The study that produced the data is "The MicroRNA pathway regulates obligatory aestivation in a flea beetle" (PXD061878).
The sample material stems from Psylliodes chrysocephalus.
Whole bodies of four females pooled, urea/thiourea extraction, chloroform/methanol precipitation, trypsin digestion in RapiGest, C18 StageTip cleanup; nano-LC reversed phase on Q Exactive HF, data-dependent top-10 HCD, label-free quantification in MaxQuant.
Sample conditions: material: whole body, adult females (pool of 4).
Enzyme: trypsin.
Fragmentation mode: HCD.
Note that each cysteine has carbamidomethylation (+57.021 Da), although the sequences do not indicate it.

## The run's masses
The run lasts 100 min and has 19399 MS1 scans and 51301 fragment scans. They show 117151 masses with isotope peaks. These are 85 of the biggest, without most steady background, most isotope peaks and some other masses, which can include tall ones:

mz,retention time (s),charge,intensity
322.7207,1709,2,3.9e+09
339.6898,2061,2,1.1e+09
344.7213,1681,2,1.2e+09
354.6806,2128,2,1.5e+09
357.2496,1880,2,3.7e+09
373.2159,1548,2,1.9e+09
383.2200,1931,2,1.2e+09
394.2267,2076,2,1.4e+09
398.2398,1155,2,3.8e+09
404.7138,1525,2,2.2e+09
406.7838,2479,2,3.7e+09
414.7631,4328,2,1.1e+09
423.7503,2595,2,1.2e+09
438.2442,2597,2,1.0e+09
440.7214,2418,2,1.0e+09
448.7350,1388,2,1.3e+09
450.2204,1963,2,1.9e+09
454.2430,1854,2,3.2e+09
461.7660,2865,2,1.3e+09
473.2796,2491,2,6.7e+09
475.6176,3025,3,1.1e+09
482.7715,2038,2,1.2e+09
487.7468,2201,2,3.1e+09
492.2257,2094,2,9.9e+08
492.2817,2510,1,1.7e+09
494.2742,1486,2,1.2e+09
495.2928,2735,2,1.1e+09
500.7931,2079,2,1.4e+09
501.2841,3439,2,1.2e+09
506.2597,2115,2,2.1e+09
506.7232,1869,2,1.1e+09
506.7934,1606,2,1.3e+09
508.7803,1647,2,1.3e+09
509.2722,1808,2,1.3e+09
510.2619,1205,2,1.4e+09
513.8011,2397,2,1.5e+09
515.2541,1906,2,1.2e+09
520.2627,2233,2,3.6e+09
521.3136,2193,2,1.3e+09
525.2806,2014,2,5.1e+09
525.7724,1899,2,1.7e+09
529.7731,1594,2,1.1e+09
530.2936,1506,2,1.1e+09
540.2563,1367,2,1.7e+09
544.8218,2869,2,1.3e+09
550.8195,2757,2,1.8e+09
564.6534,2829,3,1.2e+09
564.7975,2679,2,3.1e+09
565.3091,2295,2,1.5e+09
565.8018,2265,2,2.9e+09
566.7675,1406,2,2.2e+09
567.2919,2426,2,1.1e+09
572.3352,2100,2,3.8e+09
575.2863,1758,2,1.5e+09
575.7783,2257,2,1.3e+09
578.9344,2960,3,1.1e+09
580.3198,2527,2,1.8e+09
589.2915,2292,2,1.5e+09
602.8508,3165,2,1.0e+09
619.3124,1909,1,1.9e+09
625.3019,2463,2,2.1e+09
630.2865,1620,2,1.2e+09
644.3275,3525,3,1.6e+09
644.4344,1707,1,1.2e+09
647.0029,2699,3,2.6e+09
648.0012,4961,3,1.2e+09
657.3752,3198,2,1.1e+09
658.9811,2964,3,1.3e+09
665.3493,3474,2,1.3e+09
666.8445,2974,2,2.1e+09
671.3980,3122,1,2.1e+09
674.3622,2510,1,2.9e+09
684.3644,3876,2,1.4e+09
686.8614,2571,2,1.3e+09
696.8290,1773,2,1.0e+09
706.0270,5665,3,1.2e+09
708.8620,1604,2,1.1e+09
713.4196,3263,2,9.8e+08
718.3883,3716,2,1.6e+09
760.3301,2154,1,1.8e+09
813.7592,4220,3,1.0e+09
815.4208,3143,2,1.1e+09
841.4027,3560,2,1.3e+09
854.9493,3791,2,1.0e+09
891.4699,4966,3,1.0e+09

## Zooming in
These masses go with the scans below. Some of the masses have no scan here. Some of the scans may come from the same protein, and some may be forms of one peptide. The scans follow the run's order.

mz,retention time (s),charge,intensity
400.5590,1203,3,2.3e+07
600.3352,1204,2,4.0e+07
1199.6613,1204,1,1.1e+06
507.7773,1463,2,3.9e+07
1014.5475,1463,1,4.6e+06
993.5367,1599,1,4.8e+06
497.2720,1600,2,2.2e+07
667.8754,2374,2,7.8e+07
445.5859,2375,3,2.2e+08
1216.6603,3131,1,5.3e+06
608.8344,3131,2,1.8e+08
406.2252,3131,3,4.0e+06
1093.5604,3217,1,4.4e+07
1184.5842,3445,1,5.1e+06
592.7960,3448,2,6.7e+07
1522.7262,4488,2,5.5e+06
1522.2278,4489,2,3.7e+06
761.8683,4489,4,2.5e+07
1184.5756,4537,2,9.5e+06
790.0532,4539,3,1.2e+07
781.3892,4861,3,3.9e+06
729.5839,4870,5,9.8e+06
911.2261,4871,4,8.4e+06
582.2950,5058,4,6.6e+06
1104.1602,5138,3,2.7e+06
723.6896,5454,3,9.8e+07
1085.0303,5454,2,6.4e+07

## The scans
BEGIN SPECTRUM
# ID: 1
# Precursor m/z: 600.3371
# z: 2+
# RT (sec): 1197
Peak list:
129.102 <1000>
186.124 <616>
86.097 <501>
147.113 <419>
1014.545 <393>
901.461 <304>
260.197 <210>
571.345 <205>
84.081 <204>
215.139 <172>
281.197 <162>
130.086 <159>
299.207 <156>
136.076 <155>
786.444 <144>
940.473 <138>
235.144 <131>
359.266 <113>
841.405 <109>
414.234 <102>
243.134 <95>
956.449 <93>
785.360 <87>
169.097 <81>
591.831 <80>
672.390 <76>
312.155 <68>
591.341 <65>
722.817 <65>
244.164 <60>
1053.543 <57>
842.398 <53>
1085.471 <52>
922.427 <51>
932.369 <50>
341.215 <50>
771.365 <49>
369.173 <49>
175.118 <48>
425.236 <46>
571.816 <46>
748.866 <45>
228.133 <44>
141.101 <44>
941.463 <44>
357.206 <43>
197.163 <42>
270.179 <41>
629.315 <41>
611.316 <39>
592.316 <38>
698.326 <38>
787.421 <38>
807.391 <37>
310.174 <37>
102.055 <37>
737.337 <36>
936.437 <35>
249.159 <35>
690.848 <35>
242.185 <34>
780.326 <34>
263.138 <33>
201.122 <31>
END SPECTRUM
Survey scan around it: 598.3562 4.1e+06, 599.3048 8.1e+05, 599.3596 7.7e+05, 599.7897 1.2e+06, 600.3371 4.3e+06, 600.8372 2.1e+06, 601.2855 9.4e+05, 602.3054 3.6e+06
Top hit: GKLDNTPDVIK (prob. 0.99)
Source protein: Isocitrate dehydrogenase [NADP] (PSYICH_LOCUS5210, A0A9P0CM69)
Assignments:
| m/z | ion |
|---|---|
| 84.081 | immonium K-NH3 |
| 86.097 | immonium L/I |
| 129.102 | y1-H2O |
| 130.086 | y1-NH3 |
| 147.113 | y1 |
| 169.097 | b2-NH3 |
| 186.124 | b2 |
| 242.185 | y2-H2O |
| 260.197 | y2 |
| 281.197 | b3-H2O |
| 299.207 | b3 |
| 312.155 | internal PDV |
| 359.266 | y3 |
| 414.234 | b4 |
| 425.236 | internal PDVI |
| 571.345 | y5 |
| 611.316 | b6-H2O |
| 672.390 | y6 |
| 841.405 | b8 |
| 901.461 | y8 |
| 940.473 | b9 |
| 1014.545 | y9 |

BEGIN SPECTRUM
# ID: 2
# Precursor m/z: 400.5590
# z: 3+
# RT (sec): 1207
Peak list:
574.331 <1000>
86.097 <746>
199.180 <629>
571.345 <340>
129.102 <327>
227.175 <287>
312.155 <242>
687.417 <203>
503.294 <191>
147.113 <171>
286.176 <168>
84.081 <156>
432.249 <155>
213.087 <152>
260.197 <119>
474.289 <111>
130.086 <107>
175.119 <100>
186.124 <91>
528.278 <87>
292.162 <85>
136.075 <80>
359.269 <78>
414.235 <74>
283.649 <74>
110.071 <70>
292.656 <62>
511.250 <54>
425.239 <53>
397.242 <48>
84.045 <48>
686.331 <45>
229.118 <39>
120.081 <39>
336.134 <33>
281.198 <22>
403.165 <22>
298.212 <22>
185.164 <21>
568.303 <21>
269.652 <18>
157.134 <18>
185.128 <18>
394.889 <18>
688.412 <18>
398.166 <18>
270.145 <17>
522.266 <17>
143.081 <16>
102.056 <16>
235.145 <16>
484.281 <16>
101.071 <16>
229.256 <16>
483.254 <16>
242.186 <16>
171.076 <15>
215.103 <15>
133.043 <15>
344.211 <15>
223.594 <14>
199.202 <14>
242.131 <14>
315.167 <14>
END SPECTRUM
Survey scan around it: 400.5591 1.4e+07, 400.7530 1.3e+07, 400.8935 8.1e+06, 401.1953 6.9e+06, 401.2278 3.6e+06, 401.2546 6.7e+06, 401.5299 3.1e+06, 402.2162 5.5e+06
The same neutral mass as scan 1, at another charge and at about the same time. The peaks in common include that scan's b2, b4, y1, y2, y3 and y5.
Top hit: GKLDNTPDVIK (prob. 0.99)
Source protein: Isocitrate dehydrogenase [NADP] (PSYICH_LOCUS5210, A0A9P0CM69)
Assignments:
| m/z | ion |
|---|---|
| 84.081 | immonium K-NH3 |
| 86.097 | immonium L/I |
| 129.102 | y1-H2O |
| 130.086 | y1-NH3 |
| 147.113 | y1 |
| 186.124 | b2 |
| 242.186 | y2-H2O |
| 260.197 | y2 |
| 281.198 | b3-H2O |
| 286.176 | y5^2 |
| 312.155 | internal PDV |
| 315.167 | b6^2 |
| 359.269 | y3 |
| 414.235 | b4 |
| 425.239 | internal PDVI |
| 474.289 | y4 |
| 511.250 | b5-NH3 |
| 528.278 | b5 |
| 571.345 | y5 |

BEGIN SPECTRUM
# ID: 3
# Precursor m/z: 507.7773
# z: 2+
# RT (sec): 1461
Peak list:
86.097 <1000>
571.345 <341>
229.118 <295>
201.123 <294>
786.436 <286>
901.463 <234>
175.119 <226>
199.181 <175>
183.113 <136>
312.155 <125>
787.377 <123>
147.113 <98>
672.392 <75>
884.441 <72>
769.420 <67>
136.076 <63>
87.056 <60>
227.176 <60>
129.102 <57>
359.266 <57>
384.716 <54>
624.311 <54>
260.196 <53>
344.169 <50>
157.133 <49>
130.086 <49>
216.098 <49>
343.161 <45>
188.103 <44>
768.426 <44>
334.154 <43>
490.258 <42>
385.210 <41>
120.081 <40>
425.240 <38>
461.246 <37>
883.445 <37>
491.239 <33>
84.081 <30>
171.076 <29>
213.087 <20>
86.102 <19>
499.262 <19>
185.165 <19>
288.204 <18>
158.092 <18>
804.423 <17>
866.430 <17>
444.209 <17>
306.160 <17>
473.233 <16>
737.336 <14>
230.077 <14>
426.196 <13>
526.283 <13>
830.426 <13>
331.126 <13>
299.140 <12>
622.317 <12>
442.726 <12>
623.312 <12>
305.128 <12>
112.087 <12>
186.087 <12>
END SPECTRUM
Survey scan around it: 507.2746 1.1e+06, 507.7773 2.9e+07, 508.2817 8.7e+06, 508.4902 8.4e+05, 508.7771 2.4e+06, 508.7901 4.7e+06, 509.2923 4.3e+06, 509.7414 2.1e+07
Compared with scan 2, this peptide measures about 185.12 Da lighter. The peaks in common include that scan's y1, y2, y3 and y5. Shifted by that mass: scan 2's b4 to 229.118 (b2 here), b5 to 343.161 (b3 here).
Top hit: LDNTPDVIK (prob. 0.99)
Source protein: Isocitrate dehydrogenase [NADP] (PSYICH_LOCUS5210, A0A9P0CM69)
Assignments:
| m/z | ion |
|---|---|
| 84.081 | immonium K-NH3 |
| 86.097 | immonium L/I |
| 87.056 | immonium N |
| 129.102 | y1-H2O |
| 130.086 | y1-NH3 |
| 147.113 | y1 |
| 188.103 | internal NT-CO |
| 201.123 | a2 |
| 213.087 | internal PD |
| 216.098 | internal NT |
| 229.118 | b2 |
| 230.077 | internal DN |
| 260.196 | y2 |
| 312.155 | internal PDV |
| 331.126 | internal DNT |
| 343.161 | b3 |
| 359.266 | y3 |
| 384.716 | y7-H2O^2 |
| 385.210 | y7-NH3^2 |
| 425.240 | internal PDVI |
| 426.196 | b4-H2O |
| 442.726 | y8-NH3^2 |
| 444.209 | b4 |
| 499.262 | precursor-NH3^2 |
| 571.345 | y5 |
| 672.392 | y6 |
| 768.426 | y7-H2O |
| 786.436 | y7 |
| 883.445 | y8-H2O |
| 884.441 | y8-NH3 |
| 901.463 | y8 |

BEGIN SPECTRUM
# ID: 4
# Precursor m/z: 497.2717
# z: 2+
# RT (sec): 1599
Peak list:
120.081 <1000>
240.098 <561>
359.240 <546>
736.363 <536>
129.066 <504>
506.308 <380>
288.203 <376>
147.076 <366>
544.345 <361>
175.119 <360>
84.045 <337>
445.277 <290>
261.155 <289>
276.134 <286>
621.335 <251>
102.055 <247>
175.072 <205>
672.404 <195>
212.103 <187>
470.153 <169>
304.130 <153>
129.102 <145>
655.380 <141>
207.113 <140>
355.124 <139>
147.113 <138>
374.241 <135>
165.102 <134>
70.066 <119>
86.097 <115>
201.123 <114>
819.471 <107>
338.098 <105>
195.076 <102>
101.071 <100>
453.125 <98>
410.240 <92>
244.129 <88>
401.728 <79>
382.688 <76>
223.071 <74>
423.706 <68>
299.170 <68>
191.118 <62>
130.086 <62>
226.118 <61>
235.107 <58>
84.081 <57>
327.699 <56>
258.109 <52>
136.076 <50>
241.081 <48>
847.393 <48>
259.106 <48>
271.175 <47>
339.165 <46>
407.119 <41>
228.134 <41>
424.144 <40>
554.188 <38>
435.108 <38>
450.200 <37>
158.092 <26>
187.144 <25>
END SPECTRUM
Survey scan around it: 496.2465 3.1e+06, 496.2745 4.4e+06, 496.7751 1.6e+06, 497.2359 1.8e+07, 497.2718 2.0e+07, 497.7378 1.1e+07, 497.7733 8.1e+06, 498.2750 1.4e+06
Top hit: SSFQVALNK (prob. 0.99)
Source protein: Isocitrate dehydrogenase [NADP] (PSYICH_LOCUS5210, A0A9P0CM69)
Assignments:
| m/z | ion |
|---|---|
| 84.045 | immonium Q-NH3 |
| 84.081 | immonium K-NH3 |
| 86.097 | immonium L/I |
| 101.071 | immonium Q |
| 120.081 | immonium F |
| 129.102 | y1-H2O |
| 130.086 | y1-NH3 |
| 147.076 | a2 |
| 147.113 | y1 |
| 175.072 | b2 |
| 244.129 | y2-NH3 |
| 261.155 | y2 |
| 299.170 | internal QVA |
| 304.130 | b3-H2O |
| 374.241 | y3 |
| 401.728 | y7-NH3^2 |
| 410.240 | y7^2 |
| 445.277 | y4 |
| 450.200 | b4 |
| 544.345 | y5 |
| 655.380 | y6-NH3 |
| 672.404 | y6 |
| 819.471 | y7 |

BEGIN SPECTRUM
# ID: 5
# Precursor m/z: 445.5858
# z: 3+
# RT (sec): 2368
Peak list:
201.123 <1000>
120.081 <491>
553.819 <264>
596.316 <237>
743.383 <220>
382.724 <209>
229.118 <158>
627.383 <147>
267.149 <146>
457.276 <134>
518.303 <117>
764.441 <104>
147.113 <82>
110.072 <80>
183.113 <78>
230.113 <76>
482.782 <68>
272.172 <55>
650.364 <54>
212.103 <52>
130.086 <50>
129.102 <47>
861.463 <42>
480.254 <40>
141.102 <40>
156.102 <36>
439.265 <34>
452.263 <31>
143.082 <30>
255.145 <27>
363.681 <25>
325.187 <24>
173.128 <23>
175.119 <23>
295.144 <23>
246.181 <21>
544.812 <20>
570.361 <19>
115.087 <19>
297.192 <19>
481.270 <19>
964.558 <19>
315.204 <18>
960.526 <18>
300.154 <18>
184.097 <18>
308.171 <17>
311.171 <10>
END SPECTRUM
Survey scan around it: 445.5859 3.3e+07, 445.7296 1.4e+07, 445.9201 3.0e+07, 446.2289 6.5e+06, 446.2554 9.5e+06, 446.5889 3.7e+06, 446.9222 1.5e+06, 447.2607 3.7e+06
Top hit: DLAASIHGLPNVK (prob. 0.99)
Source protein: Isocitrate dehydrogenase [NADP] (PSYICH_LOCUS5210, A0A9P0CM69)
Assignments:
| m/z | ion |
|---|---|
| 110.072 | immonium H |
| 115.087 | internal AA-CO |
| 129.102 | y1-H2O |
| 130.086 | y1-NH3 |
| 143.082 | internal AA |
| 147.113 | y1 |
| 201.123 | a2 |
| 212.103 | internal PN |
| 229.118 | b2 |
| 230.113 | internal AAS |
| 246.181 | y2 |
| 300.154 | b3 |
| 308.171 | internal IHG |
| 311.171 | internal PNV |
| 325.187 | internal LPN |
| 382.724 | y7^2 |
| 439.265 | y8^2 |
| 457.276 | y4 |
| 482.782 | y9^2 |
| 518.303 | y10^2 |
| 544.812 | y11-H2O^2 |
| 553.819 | y11^2 |
| 570.361 | y5 |
| 627.383 | y6 |
| 764.441 | y7 |
| 964.558 | y9 |

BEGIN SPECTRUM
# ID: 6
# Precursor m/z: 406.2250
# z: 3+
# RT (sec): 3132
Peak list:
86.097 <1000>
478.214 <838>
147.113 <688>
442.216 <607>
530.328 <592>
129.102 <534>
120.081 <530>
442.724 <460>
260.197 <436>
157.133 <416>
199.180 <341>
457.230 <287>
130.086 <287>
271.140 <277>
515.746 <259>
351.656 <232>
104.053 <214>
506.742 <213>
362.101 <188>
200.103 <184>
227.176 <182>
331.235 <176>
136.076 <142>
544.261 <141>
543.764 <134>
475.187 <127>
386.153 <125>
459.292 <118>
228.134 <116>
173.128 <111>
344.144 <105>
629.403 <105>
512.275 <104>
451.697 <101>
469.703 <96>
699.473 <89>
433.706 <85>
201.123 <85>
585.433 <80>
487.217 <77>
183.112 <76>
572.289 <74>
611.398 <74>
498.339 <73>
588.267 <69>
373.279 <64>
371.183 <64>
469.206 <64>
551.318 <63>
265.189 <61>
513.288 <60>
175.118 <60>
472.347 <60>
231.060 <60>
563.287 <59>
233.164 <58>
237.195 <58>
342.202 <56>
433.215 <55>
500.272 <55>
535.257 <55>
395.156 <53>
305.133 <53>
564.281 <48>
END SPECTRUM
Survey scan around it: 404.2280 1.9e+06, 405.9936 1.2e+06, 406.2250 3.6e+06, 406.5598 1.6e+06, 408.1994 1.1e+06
Top hit: LIDDMVAQAIK (prob. 0.99)
Source protein: Isocitrate dehydrogenase [NADP] (PSYICH_LOCUS5210, A0A9P0CM69)
Assignments:
| m/z | ion |
|---|---|
| 86.097 | immonium L/I |
| 104.053 | immonium M |
| 129.102 | y1-H2O |
| 130.086 | y1-NH3 |
| 147.113 | y1 |
| 199.180 | a2 |
| 227.176 | b2 |
| 260.197 | y2 |
| 271.140 | internal AQA |
| 331.235 | y3 |
| 342.202 | b3 |
| 344.144 | internal IDD |
| 362.101 | internal DDM |
| 457.230 | b4 |
| 459.292 | y4 |
| 475.187 | internal IDDM |
| 530.328 | y5 |
| 588.267 | b5 |
| 629.403 | y6 |

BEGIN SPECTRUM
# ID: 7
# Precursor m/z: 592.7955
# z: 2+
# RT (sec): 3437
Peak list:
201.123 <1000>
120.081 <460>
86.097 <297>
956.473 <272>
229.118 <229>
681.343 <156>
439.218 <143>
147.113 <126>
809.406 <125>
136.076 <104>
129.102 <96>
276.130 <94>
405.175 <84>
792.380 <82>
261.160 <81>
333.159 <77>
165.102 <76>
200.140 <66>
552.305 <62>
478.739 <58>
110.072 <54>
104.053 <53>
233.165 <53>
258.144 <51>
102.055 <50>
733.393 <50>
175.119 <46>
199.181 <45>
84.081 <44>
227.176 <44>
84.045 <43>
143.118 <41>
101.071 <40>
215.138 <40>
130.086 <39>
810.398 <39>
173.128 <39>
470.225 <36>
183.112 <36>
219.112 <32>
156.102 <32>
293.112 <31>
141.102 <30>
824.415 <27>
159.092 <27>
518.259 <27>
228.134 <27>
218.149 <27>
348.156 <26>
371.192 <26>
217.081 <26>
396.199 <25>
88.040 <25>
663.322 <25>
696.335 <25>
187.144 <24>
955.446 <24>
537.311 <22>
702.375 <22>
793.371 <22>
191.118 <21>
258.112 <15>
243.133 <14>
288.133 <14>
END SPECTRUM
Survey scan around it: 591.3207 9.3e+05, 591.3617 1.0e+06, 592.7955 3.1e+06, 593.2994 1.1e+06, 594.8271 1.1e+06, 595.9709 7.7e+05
Top hit: DIFQEIYEK (prob. 0.99)
Source protein: Isocitrate dehydrogenase [NADP] (PSYICH_LOCUS5210, A0A9P0CM69)
Assignments:
| m/z | ion |
|---|---|
| 84.045 | immonium E-H2O |
| 84.081 | immonium K-NH3 |
| 86.097 | immonium L/I |
| 88.040 | a1 |
| 101.071 | immonium Q |
| 102.055 | immonium E |
| 120.081 | immonium F |
| 129.102 | y1-H2O |
| 130.086 | y1-NH3 |
| 136.076 | immonium Y |
| 147.113 | y1 |
| 201.123 | a2 |
| 215.138 | internal EI-CO |
| 229.118 | b2 |
| 233.165 | internal IF-CO |
| 243.133 | internal EI |
| 258.144 | y2-H2O |
| 261.160 | internal IF |
| 293.112 | internal YE |
| 371.192 | internal QEI |
| 396.199 | y6-H2O^2 |
| 405.175 | internal FQE |
| 439.218 | y3 |
| 470.225 | y7-NH3^2 |
| 478.739 | y7^2 |
| 518.259 | internal IFQE |
| 552.305 | y4 |
| 681.343 | y5 |
| 792.380 | y6-NH3 |
| 809.406 | y6 |
| 956.473 | y7 |

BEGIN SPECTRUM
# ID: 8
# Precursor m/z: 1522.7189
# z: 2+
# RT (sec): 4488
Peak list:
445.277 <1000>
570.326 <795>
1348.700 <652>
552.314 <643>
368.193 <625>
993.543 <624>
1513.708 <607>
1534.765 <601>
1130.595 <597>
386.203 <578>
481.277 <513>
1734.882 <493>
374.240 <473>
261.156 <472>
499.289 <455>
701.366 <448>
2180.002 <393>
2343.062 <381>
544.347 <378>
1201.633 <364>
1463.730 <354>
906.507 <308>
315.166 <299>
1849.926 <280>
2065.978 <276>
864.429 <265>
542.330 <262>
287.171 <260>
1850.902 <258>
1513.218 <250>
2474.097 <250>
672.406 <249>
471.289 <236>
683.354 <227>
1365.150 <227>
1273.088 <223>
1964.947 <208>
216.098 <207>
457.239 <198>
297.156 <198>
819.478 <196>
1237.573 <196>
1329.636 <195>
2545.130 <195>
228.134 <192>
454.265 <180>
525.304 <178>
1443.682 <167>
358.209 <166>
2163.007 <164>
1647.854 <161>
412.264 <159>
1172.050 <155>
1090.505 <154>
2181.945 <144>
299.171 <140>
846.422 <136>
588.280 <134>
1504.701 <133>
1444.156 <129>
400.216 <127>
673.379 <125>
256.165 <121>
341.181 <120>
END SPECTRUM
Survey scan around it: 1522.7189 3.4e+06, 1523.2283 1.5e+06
Top hit: SAGVALAMYNTDDSIADFAHSSFQVALNK at M+1 (prob. 0.90)
Source protein: Isocitrate dehydrogenase [NADP] (PSYICH_LOCUS5210, A0A9P0CM69)
Assignments:
| m/z | ion |
|---|---|
| 216.098 | b3 |
| 228.134 | internal QV |
| 256.165 | internal ALA |
| 261.156 | y2 |
| 287.171 | a4 |
| 297.156 | b4-H2O |
| 299.171 | internal QVA |
| 315.166 | b4 |
| 358.209 | a5 |
| 368.193 | b5-H2O |
| 374.240 | y3 |
| 386.203 | b5 |
| 445.277 | y4 |
| 481.277 | b6-H2O |
| 499.289 | b6 |
| 542.330 | a7 |
| 544.347 | y5 |
| 552.314 | b7-H2O |
| 570.326 | b7 |
| 672.406 | y6 |
| 683.354 | b8-H2O |
| 701.366 | b8 |
| 819.478 | y7 |
| 846.422 | b9-H2O |
| 864.429 | b9 |
| 906.507 | y8 |
| 993.543 | y9 |
| 1090.505 | y20^2 |
| 1130.595 | y10 |
| 1172.050 | y21^2 |
| 1201.633 | y11 |
| 1237.573 | y22^2 |
| 1273.088 | y23^2 |
| 1329.636 | y24^2 |
| 1348.700 | y12 |
| 1365.150 | y25^2 |
| 1463.730 | y13 |
| 1513.218 | precursor-H2O^2 |
| 1513.708 | precursor-NH3^2 |
| 1534.765 | y14 |
| 1647.854 | y15 |
| 1734.882 | y16 |
| 1849.926 | y17 |
| 1964.947 | y18 |
| 2065.978 | y19 |
| 2163.007 | y20-NH3 |
| 2180.002 | y20 |
| 2343.062 | y21 |

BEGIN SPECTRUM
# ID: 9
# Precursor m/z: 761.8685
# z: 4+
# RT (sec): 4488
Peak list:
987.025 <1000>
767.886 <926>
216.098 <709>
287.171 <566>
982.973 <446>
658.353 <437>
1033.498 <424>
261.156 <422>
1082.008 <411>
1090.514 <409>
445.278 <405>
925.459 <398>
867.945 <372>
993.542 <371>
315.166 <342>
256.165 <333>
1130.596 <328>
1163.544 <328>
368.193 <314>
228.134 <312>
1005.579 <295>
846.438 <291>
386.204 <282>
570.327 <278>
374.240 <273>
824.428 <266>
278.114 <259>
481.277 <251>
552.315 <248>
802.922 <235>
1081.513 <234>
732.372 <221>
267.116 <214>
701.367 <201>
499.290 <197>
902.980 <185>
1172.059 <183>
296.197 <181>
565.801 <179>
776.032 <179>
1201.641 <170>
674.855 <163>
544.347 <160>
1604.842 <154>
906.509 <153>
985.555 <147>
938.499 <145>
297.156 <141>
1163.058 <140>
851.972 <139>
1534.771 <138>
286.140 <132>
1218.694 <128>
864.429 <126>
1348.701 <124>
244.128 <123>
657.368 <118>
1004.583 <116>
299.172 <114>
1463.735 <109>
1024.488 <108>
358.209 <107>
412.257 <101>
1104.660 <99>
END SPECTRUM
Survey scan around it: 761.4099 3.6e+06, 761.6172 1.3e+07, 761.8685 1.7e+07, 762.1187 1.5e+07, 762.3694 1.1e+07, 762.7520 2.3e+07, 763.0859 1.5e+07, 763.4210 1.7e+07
Top hit: SAGVALAMYNTDDSIADFAHSSFQVALNK at M+1 (prob. 0.99)
Source protein: Isocitrate dehydrogenase [NADP] (PSYICH_LOCUS5210, A0A9P0CM69)
Assignments:
| m/z | ion |
|---|---|
| 216.098 | b3 |
| 228.134 | internal QV |
| 244.128 | y2-NH3 |
| 256.165 | internal ALA |
| 261.156 | y2 |
| 278.114 | internal YN |
| 287.171 | a4 |
| 297.156 | b4-H2O |
| 299.172 | internal QVA |
| 315.166 | b4 |
| 358.209 | a5 |
| 368.193 | b5-H2O |
| 374.240 | y3 |
| 386.204 | b5 |
| 412.257 | internal QVAL |
| 445.278 | y4 |
| 481.277 | b6-H2O |
| 499.290 | b6 |
| 544.347 | y5 |
| 552.315 | b7-H2O |
| 565.801 | y10^2 |
| 570.327 | b7 |
| 674.855 | y12^2 |
| 701.367 | b8 |
| 732.372 | y13^2 |
| 767.886 | y14^2 |
| 824.428 | y15^2 |
| 864.429 | b9 |
| 867.945 | y16^2 |
| 906.509 | y8 |
| 925.459 | y17^2 |
| 982.973 | y18^2 |
| 993.542 | y9 |
| 1024.488 | y19-H2O^2 |
| 1033.498 | y19^2 |
| 1081.513 | y20-H2O^2 |
| 1082.008 | y20-NH3^2 |
| 1090.514 | y20^2 |
| 1130.596 | y10 |
| 1163.544 | y21-NH3^2 |
| 1172.059 | y21^2 |
| 1201.641 | y11 |
| 1348.701 | y12 |
| 1463.735 | y13 |
| 1534.771 | y14 |

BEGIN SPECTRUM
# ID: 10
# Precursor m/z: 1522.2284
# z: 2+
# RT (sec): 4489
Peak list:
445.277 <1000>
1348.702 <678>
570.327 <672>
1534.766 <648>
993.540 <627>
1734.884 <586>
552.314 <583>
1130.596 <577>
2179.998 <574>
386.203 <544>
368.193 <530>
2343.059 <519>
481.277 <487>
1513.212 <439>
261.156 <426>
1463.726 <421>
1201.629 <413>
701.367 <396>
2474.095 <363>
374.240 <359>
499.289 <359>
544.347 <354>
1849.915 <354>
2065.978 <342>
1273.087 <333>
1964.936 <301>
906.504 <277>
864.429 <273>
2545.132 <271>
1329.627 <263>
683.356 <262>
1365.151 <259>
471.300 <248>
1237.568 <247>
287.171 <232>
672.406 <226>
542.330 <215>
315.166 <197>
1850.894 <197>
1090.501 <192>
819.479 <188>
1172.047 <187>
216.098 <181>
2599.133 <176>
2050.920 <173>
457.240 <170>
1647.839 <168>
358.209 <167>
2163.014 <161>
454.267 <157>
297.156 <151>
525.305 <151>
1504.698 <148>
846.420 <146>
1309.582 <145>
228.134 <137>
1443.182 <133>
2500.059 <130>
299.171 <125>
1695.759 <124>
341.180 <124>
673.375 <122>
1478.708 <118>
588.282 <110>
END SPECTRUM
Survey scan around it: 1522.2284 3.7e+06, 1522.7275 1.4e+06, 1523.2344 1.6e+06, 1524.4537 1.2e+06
Relative to scan 4, the neutral mass is about 2049.91 Da heavier. Recurring here: that scan's y2, y3, y4, y5, y6 and y7.
Top hit: SAGVALAMYNTDDSIADFAHSSFQVALNK (prob. 0.99)
Source protein: Isocitrate dehydrogenase [NADP] (PSYICH_LOCUS5210, A0A9P0CM69)
Assignments:
| m/z | ion |
|---|---|
| 216.098 | b3 |
| 228.134 | internal QV |
| 261.156 | y2 |
| 287.171 | a4 |
| 297.156 | b4-H2O |
| 299.171 | internal QVA |
| 315.166 | b4 |
| 358.209 | a5 |
| 368.193 | b5-H2O |
| 374.240 | y3 |
| 386.203 | b5 |
| 445.277 | y4 |
| 481.277 | b6-H2O |
| 499.289 | b6 |
| 542.330 | a7 |
| 544.347 | y5 |
| 552.314 | b7-H2O |
| 570.327 | b7 |
| 672.406 | y6 |
| 673.375 | a8 |
| 683.356 | b8-H2O |
| 701.367 | b8 |
| 819.479 | y7 |
| 846.420 | b9-H2O |
| 864.429 | b9 |
| 906.504 | y8 |
| 993.540 | y9 |
| 1090.501 | y20^2 |
| 1130.596 | y10 |
| 1172.047 | y21^2 |
| 1201.629 | y11 |
| 1237.568 | y22^2 |
| 1273.087 | y23^2 |
| 1309.582 | b13 |
| 1329.627 | y24^2 |
| 1348.702 | y12 |
| 1365.151 | y25^2 |
| 1443.182 | y27^2 |
| 1463.726 | y13 |
| 1478.708 | y28^2 |
| 1513.212 | precursor-H2O^2 |
| 1534.766 | y14 |
| 1647.839 | y15 |
| 1695.759 | b17 |
| 1734.884 | y16 |
| 1849.915 | y17 |
| 1964.936 | y18 |
| 2050.920 | b20 |
| 2065.978 | y19 |
| 2163.014 | y20-NH3 |
| 2179.998 | y20 |
| 2343.059 | y21 |
| 2474.095 | y22 |
| 2545.132 | y23 |

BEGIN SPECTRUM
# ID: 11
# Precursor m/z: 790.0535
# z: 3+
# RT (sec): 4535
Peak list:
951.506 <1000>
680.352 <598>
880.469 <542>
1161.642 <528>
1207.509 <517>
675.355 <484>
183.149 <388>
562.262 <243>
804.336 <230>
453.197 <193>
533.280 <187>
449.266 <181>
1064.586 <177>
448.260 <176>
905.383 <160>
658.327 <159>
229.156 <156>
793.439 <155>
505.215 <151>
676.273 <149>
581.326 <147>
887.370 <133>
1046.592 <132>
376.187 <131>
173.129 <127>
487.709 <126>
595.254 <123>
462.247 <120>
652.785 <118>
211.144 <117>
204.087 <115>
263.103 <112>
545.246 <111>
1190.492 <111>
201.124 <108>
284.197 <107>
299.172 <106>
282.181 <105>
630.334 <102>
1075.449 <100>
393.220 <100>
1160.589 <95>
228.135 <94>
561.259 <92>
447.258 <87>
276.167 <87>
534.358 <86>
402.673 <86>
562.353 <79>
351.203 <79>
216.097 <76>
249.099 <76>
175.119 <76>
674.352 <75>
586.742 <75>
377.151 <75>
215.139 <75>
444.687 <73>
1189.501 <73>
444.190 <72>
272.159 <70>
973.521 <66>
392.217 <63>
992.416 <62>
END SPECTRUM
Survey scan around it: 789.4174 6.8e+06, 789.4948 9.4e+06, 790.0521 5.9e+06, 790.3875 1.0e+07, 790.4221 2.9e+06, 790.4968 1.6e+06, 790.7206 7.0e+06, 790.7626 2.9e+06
Top hit: [-17.0265]-QHQQGNQTSTNPIASIFAWTR (prob. 0.99)
Source protein: Isocitrate dehydrogenase [NADP] (PSYICH_LOCUS5210, A0A9P0CM69)
Assignments:
| m/z | ion |
|---|---|
| 173.129 | internal SI-CO |
| 175.119 | y1 |
| 183.149 | internal PI-CO |
| 201.124 | internal SI |
| 211.144 | internal PI |
| 216.097 | internal TN |
| 249.099 | b2 |
| 272.159 | internal IAS |
| 276.167 | y2 |
| 282.181 | internal PIA |
| 402.673 | b7^2 |
| 444.190 | b8-H2O^2 |
| 444.687 | b8-NH3^2 |
| 453.197 | b8^2 |
| 462.247 | y3 |
| 487.709 | b9-H2O^2 |
| 505.215 | b4 |
| 533.280 | y4 |
| 581.326 | y10^2 |
| 595.254 | b11-H2O^2 |
| 652.785 | b12^2 |
| 676.273 | b6 |
| 680.352 | y5 |
| 793.439 | y6 |
| 804.336 | b7 |
| 880.469 | y7 |
| 887.370 | b8-H2O |
| 905.383 | b8 |
| 951.506 | y8 |
| 992.416 | b9 |
| 1064.586 | y9 |
| 1075.449 | b10-H2O |
| 1161.642 | y10 |
| 1189.501 | b11-H2O |
| 1190.492 | b11-NH3 |
| 1207.509 | b11 |

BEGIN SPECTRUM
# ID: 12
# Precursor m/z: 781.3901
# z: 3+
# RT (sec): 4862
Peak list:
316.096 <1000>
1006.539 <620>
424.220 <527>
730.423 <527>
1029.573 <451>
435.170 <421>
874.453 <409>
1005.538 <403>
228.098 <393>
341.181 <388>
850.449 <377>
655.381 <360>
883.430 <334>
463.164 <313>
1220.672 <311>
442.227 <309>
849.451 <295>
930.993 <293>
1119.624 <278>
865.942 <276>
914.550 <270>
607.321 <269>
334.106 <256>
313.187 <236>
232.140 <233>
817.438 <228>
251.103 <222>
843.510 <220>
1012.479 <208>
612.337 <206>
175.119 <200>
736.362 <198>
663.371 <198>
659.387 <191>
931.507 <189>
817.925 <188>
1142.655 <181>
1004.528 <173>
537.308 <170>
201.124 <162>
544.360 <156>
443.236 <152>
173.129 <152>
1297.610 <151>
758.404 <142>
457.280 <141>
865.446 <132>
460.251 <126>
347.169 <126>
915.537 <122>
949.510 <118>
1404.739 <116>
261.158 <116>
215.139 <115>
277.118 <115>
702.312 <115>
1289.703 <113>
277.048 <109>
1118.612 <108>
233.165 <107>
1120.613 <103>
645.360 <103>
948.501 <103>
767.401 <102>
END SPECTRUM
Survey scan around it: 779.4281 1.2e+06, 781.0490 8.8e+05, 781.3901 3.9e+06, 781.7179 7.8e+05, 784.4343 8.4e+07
Top hit: EGM[+15.9949]FLNTQDFLDAIADQLKR at M+1 (prob. 0.99)
Source protein: Isocitrate dehydrogenase [NADP] (PSYICH_LOCUS5210, A0A9P0CM69)
Assignments:
| m/z | ion |
|---|---|
| 175.119 | y1 |
| 316.096 | b3-H2O |
| 334.106 | b3 |
| 463.164 | b4-H2O |
| 544.360 | y4 |
| 645.360 | y11^2 |
| 659.387 | y5 |
| 730.423 | y6 |
| 758.404 | y13-NH3^2 |
| 817.438 | y14^2 |
| 843.510 | y7 |
| 865.446 | y15-H2O^2 |
| 865.942 | y15-NH3^2 |
| 874.453 | y15^2 |
| 914.550 | y8 |
| 930.993 | y16^2 |
| 1004.528 | y17^2 |
| 1029.573 | y9 |
| 1142.655 | y10 |
| 1289.703 | y11 |
| 1404.739 | y12 |

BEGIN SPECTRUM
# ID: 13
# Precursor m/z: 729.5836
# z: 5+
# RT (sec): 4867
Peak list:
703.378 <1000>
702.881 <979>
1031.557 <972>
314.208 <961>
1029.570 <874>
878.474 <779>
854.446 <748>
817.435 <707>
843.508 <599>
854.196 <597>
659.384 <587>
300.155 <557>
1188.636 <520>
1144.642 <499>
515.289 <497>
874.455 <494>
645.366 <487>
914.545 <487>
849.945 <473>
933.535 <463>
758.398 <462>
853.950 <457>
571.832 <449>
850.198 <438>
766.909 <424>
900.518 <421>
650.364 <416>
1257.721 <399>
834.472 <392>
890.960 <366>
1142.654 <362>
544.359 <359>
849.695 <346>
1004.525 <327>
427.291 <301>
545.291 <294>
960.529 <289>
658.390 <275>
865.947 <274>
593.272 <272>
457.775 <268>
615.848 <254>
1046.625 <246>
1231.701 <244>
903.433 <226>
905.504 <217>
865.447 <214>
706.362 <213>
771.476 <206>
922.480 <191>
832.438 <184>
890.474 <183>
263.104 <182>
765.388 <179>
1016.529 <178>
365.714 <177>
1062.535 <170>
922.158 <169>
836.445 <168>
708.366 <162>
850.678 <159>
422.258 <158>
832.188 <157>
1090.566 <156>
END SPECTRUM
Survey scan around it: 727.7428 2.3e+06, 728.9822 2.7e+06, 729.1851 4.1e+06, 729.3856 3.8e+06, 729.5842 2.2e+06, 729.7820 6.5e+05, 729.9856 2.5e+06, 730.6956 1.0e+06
Top hit: DLAASIHGLPNVKEGMFLNTQDFLDAIADQLKR at M+3 (prob. 0.99)
Source protein: Isocitrate dehydrogenase [NADP] (PSYICH_LOCUS5210, A0A9P0CM69)
Assignments:
| m/z | ion |
|---|---|
| 263.104 | internal DF |
| 300.155 | b3 |
| 365.714 | y6^2 |
| 422.258 | y7^2 |
| 457.775 | y8^2 |
| 515.289 | y9^2 |
| 544.359 | y4 |
| 545.291 | b11^2 |
| 571.832 | y10^2 |
| 645.366 | y11^2 |
| 650.364 | b13-NH3^2 |
| 659.384 | y5 |
| 702.881 | y12^2 |
| 703.378 | y12^2+i |
| 708.366 | b7 |
| 758.398 | y13-NH3^2 |
| 765.388 | b8 |
| 766.909 | y13^2 |
| 843.508 | y7 |
| 865.447 | y15-H2O^2 |
| 865.947 | y15-NH3^2 |
| 874.455 | y15^2 |
| 878.474 | b9 |
| 890.960 | b17^2 |
| 914.545 | y8 |
| 922.480 | y16-NH3^2 |
| 1004.525 | b19^2 |
| 1029.570 | y9 |
| 1142.654 | y10 |
| 1188.636 | b12 |

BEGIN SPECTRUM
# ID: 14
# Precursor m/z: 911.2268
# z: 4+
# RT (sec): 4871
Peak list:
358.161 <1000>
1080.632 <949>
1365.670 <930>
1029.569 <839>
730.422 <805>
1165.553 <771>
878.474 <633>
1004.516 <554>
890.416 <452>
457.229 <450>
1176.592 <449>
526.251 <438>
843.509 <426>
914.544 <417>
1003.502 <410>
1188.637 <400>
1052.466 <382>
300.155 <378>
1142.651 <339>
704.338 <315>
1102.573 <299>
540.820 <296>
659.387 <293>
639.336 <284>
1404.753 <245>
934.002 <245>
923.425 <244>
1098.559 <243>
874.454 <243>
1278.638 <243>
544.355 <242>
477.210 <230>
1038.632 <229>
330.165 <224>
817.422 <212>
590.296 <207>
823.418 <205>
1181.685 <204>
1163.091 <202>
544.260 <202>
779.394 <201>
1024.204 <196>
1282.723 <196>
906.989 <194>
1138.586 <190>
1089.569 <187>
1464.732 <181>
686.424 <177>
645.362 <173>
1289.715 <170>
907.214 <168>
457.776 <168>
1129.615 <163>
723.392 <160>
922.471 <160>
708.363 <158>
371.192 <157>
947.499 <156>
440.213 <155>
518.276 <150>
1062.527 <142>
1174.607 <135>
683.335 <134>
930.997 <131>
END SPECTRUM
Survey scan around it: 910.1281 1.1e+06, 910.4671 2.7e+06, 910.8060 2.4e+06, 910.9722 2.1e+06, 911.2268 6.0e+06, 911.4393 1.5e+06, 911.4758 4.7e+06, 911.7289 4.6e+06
Top hit: DLAASIHGLPNVKEGMFLNTQDFLDAIADQLKR at M+1 (prob. 0.99)
Source protein: Isocitrate dehydrogenase [NADP] (PSYICH_LOCUS5210, A0A9P0CM69)
Assignments:
| m/z | ion |
|---|---|
| 300.155 | b3 |
| 371.192 | b4 |
| 440.213 | b5-H2O |
| 457.776 | y8^2 |
| 544.355 | y4 |
| 645.362 | y11^2 |
| 659.387 | y5 |
| 708.363 | b7 |
| 723.392 | b14^2 |
| 730.422 | y6 |
| 817.422 | b16^2 |
| 843.509 | y7 |
| 874.454 | y15^2 |
| 878.474 | b9 |
| 914.544 | y8 |
| 922.471 | y16-NH3^2 |
| 930.997 | y16^2 |
| 947.499 | b18^2 |
| 1004.516 | b19^2 |
| 1024.204 | y27^3 |
| 1029.569 | y9 |
| 1089.569 | b11 |
| 1098.559 | y19^2 |
| 1142.651 | y10 |
| 1163.091 | y20^2 |
| 1176.592 | b22^2 |
| 1188.637 | b12 |
| 1289.715 | y11 |
| 1404.753 | y12 |

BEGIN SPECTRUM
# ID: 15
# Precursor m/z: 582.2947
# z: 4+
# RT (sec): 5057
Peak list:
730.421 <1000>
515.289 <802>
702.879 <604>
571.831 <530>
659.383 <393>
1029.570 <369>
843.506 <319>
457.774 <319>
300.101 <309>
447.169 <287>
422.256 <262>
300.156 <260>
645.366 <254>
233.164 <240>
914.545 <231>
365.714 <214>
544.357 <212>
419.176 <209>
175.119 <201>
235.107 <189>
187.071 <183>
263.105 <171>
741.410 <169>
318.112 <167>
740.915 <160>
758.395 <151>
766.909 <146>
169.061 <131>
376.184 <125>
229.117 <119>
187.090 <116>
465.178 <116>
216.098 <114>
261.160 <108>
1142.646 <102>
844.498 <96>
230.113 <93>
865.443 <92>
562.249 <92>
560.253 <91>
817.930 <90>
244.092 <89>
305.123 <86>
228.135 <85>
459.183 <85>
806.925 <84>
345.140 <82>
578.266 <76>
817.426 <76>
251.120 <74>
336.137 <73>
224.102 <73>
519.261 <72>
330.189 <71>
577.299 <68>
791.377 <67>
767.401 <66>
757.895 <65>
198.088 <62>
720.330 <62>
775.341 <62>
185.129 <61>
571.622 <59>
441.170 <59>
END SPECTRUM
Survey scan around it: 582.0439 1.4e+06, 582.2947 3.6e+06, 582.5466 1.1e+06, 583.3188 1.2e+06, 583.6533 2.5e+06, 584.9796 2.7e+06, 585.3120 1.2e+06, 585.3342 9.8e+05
Top hit: EGMFLNTQDFLDAIADQLKR at M+1 (prob. 0.99)
Source protein: Isocitrate dehydrogenase [NADP] (PSYICH_LOCUS5210, A0A9P0CM69)
Assignments:
| m/z | ion |
|---|---|
| 169.061 | b2-H2O |
| 175.119 | y1 |
| 185.129 | internal AI |
| 187.071 | b2 |
| 198.088 | internal NT-H2O |
| 216.098 | internal NT |
| 228.135 | internal LN |
| 229.117 | internal LD |
| 230.113 | internal TQ |
| 233.164 | internal FL-CO |
| 235.107 | internal DF-CO |
| 244.092 | internal QD |
| 261.160 | internal FL |
| 263.105 | internal DF |
| 300.101 | b3-H2O |
| 300.156 | internal LDA |
| 318.112 | b3 |
| 336.137 | internal GMF |
| 345.140 | internal TQD |
| 365.714 | y6^2 |
| 376.184 | internal DFL |
| 422.256 | y7^2 |
| 447.169 | b4-H2O |
| 457.774 | y8^2 |
| 459.183 | internal NTQD |
| 465.178 | b4 |
| 515.289 | y9^2 |
| 544.357 | y4 |
| 560.253 | b5-H2O |
| 571.831 | y10^2 |
| 578.266 | b5 |
| 645.366 | y11^2 |
| 659.383 | y5 |
| 702.879 | y12^2 |
| 730.421 | y6 |
| 757.895 | y13-H2O^2 |
| 758.395 | y13-NH3^2 |
| 766.909 | y13^2 |
| 775.341 | b7-H2O |
| 817.426 | y14^2 |
| 817.930 | y14^2+i |
| 843.506 | y7 |
| 865.443 | y15-H2O^2 |
| 914.545 | y8 |
| 1029.570 | y9 |
| 1142.646 | y10 |

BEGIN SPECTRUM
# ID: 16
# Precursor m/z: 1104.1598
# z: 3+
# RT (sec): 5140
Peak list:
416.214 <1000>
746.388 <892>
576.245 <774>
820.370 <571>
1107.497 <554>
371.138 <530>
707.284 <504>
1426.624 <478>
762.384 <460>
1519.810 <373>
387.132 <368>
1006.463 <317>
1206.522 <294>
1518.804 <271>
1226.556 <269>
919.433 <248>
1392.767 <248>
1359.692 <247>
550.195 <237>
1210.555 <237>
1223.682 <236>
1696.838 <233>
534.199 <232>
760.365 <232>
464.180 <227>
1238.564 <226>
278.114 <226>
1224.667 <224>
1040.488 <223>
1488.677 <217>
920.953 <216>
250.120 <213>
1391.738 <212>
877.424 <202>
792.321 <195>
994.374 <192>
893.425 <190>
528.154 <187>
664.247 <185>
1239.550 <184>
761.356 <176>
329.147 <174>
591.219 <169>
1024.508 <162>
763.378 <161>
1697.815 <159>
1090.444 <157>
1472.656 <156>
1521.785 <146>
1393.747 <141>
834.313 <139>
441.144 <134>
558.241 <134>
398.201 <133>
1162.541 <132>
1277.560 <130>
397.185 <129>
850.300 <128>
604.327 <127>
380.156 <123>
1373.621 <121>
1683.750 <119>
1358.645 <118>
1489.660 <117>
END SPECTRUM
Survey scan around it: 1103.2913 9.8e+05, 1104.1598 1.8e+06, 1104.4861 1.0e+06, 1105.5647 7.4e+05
Top hit: NYDGDVQSDIVAQGYGSLGMMTSVLMCPDGK at M+2 (prob. 0.98)
Source protein: Isocitrate dehydrogenase [NADP] (PSYICH_LOCUS5210, A0A9P0CM69)
Assignments:
| m/z | ion |
|---|---|
| 250.120 | a2 |
| 278.114 | b2 |
| 398.201 | y4-H2O |
| 416.214 | y4 |
| 558.241 | y5-H2O |
| 576.245 | y5 |
| 664.247 | b6 |
| 707.284 | y6 |
| 761.356 | y14-H2O^2 |
| 792.321 | b7 |
| 820.370 | y7 |
| 919.433 | y8 |
| 994.374 | b9 |
| 1006.463 | y9 |
| 1090.444 | b10-NH3 |
| 1107.497 | y10 |
| 1206.522 | b11 |
| 1238.564 | y11 |
| 1277.560 | b12 |
| 1426.624 | y13 |
| 1683.750 | y16 |

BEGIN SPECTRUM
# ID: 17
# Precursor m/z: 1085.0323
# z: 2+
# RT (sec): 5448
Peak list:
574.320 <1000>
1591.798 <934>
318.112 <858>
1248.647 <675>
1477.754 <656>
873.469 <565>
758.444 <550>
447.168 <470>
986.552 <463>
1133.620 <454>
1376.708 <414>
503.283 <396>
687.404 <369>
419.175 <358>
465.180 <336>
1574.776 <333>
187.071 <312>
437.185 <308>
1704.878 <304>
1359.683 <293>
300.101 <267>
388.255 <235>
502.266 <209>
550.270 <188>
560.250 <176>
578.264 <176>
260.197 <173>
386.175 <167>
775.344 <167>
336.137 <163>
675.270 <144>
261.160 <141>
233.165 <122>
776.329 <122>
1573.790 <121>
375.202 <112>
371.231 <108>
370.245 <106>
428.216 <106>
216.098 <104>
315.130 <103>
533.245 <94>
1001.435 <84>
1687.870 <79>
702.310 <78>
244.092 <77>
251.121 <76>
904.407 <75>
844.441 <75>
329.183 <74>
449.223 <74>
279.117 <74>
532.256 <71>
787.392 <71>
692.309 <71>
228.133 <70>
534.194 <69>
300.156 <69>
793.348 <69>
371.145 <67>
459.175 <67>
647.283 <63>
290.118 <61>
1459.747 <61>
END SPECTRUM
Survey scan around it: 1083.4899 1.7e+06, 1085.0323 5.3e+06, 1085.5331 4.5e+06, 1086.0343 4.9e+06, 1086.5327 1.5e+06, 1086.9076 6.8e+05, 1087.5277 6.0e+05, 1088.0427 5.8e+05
Top hit: EGMFLNTQDFLDAIADQLK (prob. 0.99)
Source protein: Isocitrate dehydrogenase [NADP] (PSYICH_LOCUS5210, A0A9P0CM69)
Assignments:
| m/z | ion |
|---|---|
| 187.071 | b2 |
| 216.098 | internal NT |
| 228.133 | internal LN |
| 233.165 | internal FL-CO |
| 244.092 | internal QD |
| 251.121 | internal MF-CO |
| 260.197 | y2 |
| 261.160 | internal FL |
| 279.117 | internal MF |
| 290.118 | a3 |
| 300.101 | b3-H2O |
| 300.156 | internal LDA |
| 315.130 | internal ADQ |
| 318.112 | b3 |
| 329.183 | internal LNT |
| 336.137 | internal GMF |
| 370.245 | y3-H2O |
| 371.231 | y3-NH3 |
| 375.202 | internal FLN |
| 388.255 | y3 |
| 428.216 | internal IADQ |
| 437.185 | a4 |
| 447.168 | b4-H2O |
| 449.223 | internal GMFL |
| 465.180 | b4 |
| 503.283 | y4 |
| 550.270 | a5 |
| 560.250 | b5-H2O |
| 574.320 | y5 |
| 578.264 | b5 |
| 687.404 | y6 |
| 692.309 | b6 |
| 758.444 | y7 |
| 775.344 | b7-H2O |
| 776.329 | b7-NH3 |
| 787.392 | y14-H2O^2 |
| 793.348 | b7 |
| 873.469 | y8 |
| 986.552 | y9 |
| 1133.620 | y10 |
| 1248.647 | y11 |
| 1359.683 | y12-NH3 |
| 1376.708 | y12 |
| 1459.747 | y13-H2O |
| 1477.754 | y13 |
| 1573.790 | y14-H2O |
| 1574.776 | y14-NH3 |
| 1591.798 | y14 |
| 1704.878 | y15 |

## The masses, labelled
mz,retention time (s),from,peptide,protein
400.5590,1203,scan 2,GKLDNTPDVIK,Isocitrate dehydrogenase [NADP] (A0A9P0CM69)
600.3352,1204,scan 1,GKLDNTPDVIK,Isocitrate dehydrogenase [NADP] (A0A9P0CM69)
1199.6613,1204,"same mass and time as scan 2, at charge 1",GKLDNTPDVIK,Isocitrate dehydrogenase [NADP] (A0A9P0CM69)
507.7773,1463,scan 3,LDNTPDVIK,Isocitrate dehydrogenase [NADP] (A0A9P0CM69)
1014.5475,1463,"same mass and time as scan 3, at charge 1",LDNTPDVIK,Isocitrate dehydrogenase [NADP] (A0A9P0CM69)
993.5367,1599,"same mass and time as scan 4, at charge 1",SSFQVALNK,Isocitrate dehydrogenase [NADP] (A0A9P0CM69)
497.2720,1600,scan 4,SSFQVALNK,Isocitrate dehydrogenase [NADP] (A0A9P0CM69)
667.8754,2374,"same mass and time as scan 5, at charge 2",DLAASIHGLPNVK,Isocitrate dehydrogenase [NADP] (A0A9P0CM69)
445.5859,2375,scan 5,DLAASIHGLPNVK,Isocitrate dehydrogenase [NADP] (A0A9P0CM69)
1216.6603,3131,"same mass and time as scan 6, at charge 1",LIDDMVAQAIK,Isocitrate dehydrogenase [NADP] (A0A9P0CM69)
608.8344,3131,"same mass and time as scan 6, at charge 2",LIDDMVAQAIK,Isocitrate dehydrogenase [NADP] (A0A9P0CM69)
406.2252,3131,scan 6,LIDDMVAQAIK,Isocitrate dehydrogenase [NADP] (A0A9P0CM69)
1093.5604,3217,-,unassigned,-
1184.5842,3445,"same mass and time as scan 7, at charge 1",DIFQEIYEK,Isocitrate dehydrogenase [NADP] (A0A9P0CM69)
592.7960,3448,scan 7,DIFQEIYEK,Isocitrate dehydrogenase [NADP] (A0A9P0CM69)
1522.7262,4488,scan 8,SAGVALAMYNTDDSIADFAHSSFQVALNK at M+1,Isocitrate dehydrogenase [NADP] (A0A9P0CM69)
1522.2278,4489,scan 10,SAGVALAMYNTDDSIADFAHSSFQVALNK,Isocitrate dehydrogenase [NADP] (A0A9P0CM69)
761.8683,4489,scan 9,SAGVALAMYNTDDSIADFAHSSFQVALNK at M+1,Isocitrate dehydrogenase [NADP] (A0A9P0CM69)
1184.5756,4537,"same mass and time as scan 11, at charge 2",[-17.0265]-QHQQGNQTSTNPIASIFAWTR,Isocitrate dehydrogenase [NADP] (A0A9P0CM69)
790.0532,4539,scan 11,[-17.0265]-QHQQGNQTSTNPIASIFAWTR,Isocitrate dehydrogenase [NADP] (A0A9P0CM69)
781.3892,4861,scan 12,EGM[+15.9949]FLNTQDFLDAIADQLKR at M+1,Isocitrate dehydrogenase [NADP] (A0A9P0CM69)
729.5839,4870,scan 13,DLAASIHGLPNVKEGMFLNTQDFLDAIADQLKR at M+3,Isocitrate dehydrogenase [NADP] (A0A9P0CM69)
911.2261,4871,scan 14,DLAASIHGLPNVKEGMFLNTQDFLDAIADQLKR at M+1,Isocitrate dehydrogenase [NADP] (A0A9P0CM69)
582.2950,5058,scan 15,EGMFLNTQDFLDAIADQLKR at M+1,Isocitrate dehydrogenase [NADP] (A0A9P0CM69)
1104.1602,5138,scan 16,NYDGDVQSDIVAQGYGSLGMMTSVLMCPDGK at M+2,Isocitrate dehydrogenase [NADP] (A0A9P0CM69)
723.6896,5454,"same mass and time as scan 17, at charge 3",EGMFLNTQDFLDAIADQLK,Isocitrate dehydrogenase [NADP] (A0A9P0CM69)
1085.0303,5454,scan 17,EGMFLNTQDFLDAIADQLK,Isocitrate dehydrogenase [NADP] (A0A9P0CM69)

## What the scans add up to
- Scans 1, 2, 3, 4, 5, 6, 7, 8, 9, 10, 11, 12, 13, 14, 15, 16 and 17: 12 peptides of Isocitrate dehydrogenase [NADP] (PSYICH_LOCUS5210, A0A9P0CM69). These scans cover residues 207-235, 257-265, 282-292, 303-333, 350-370, 376-386 and 407-439 of its 441 residues.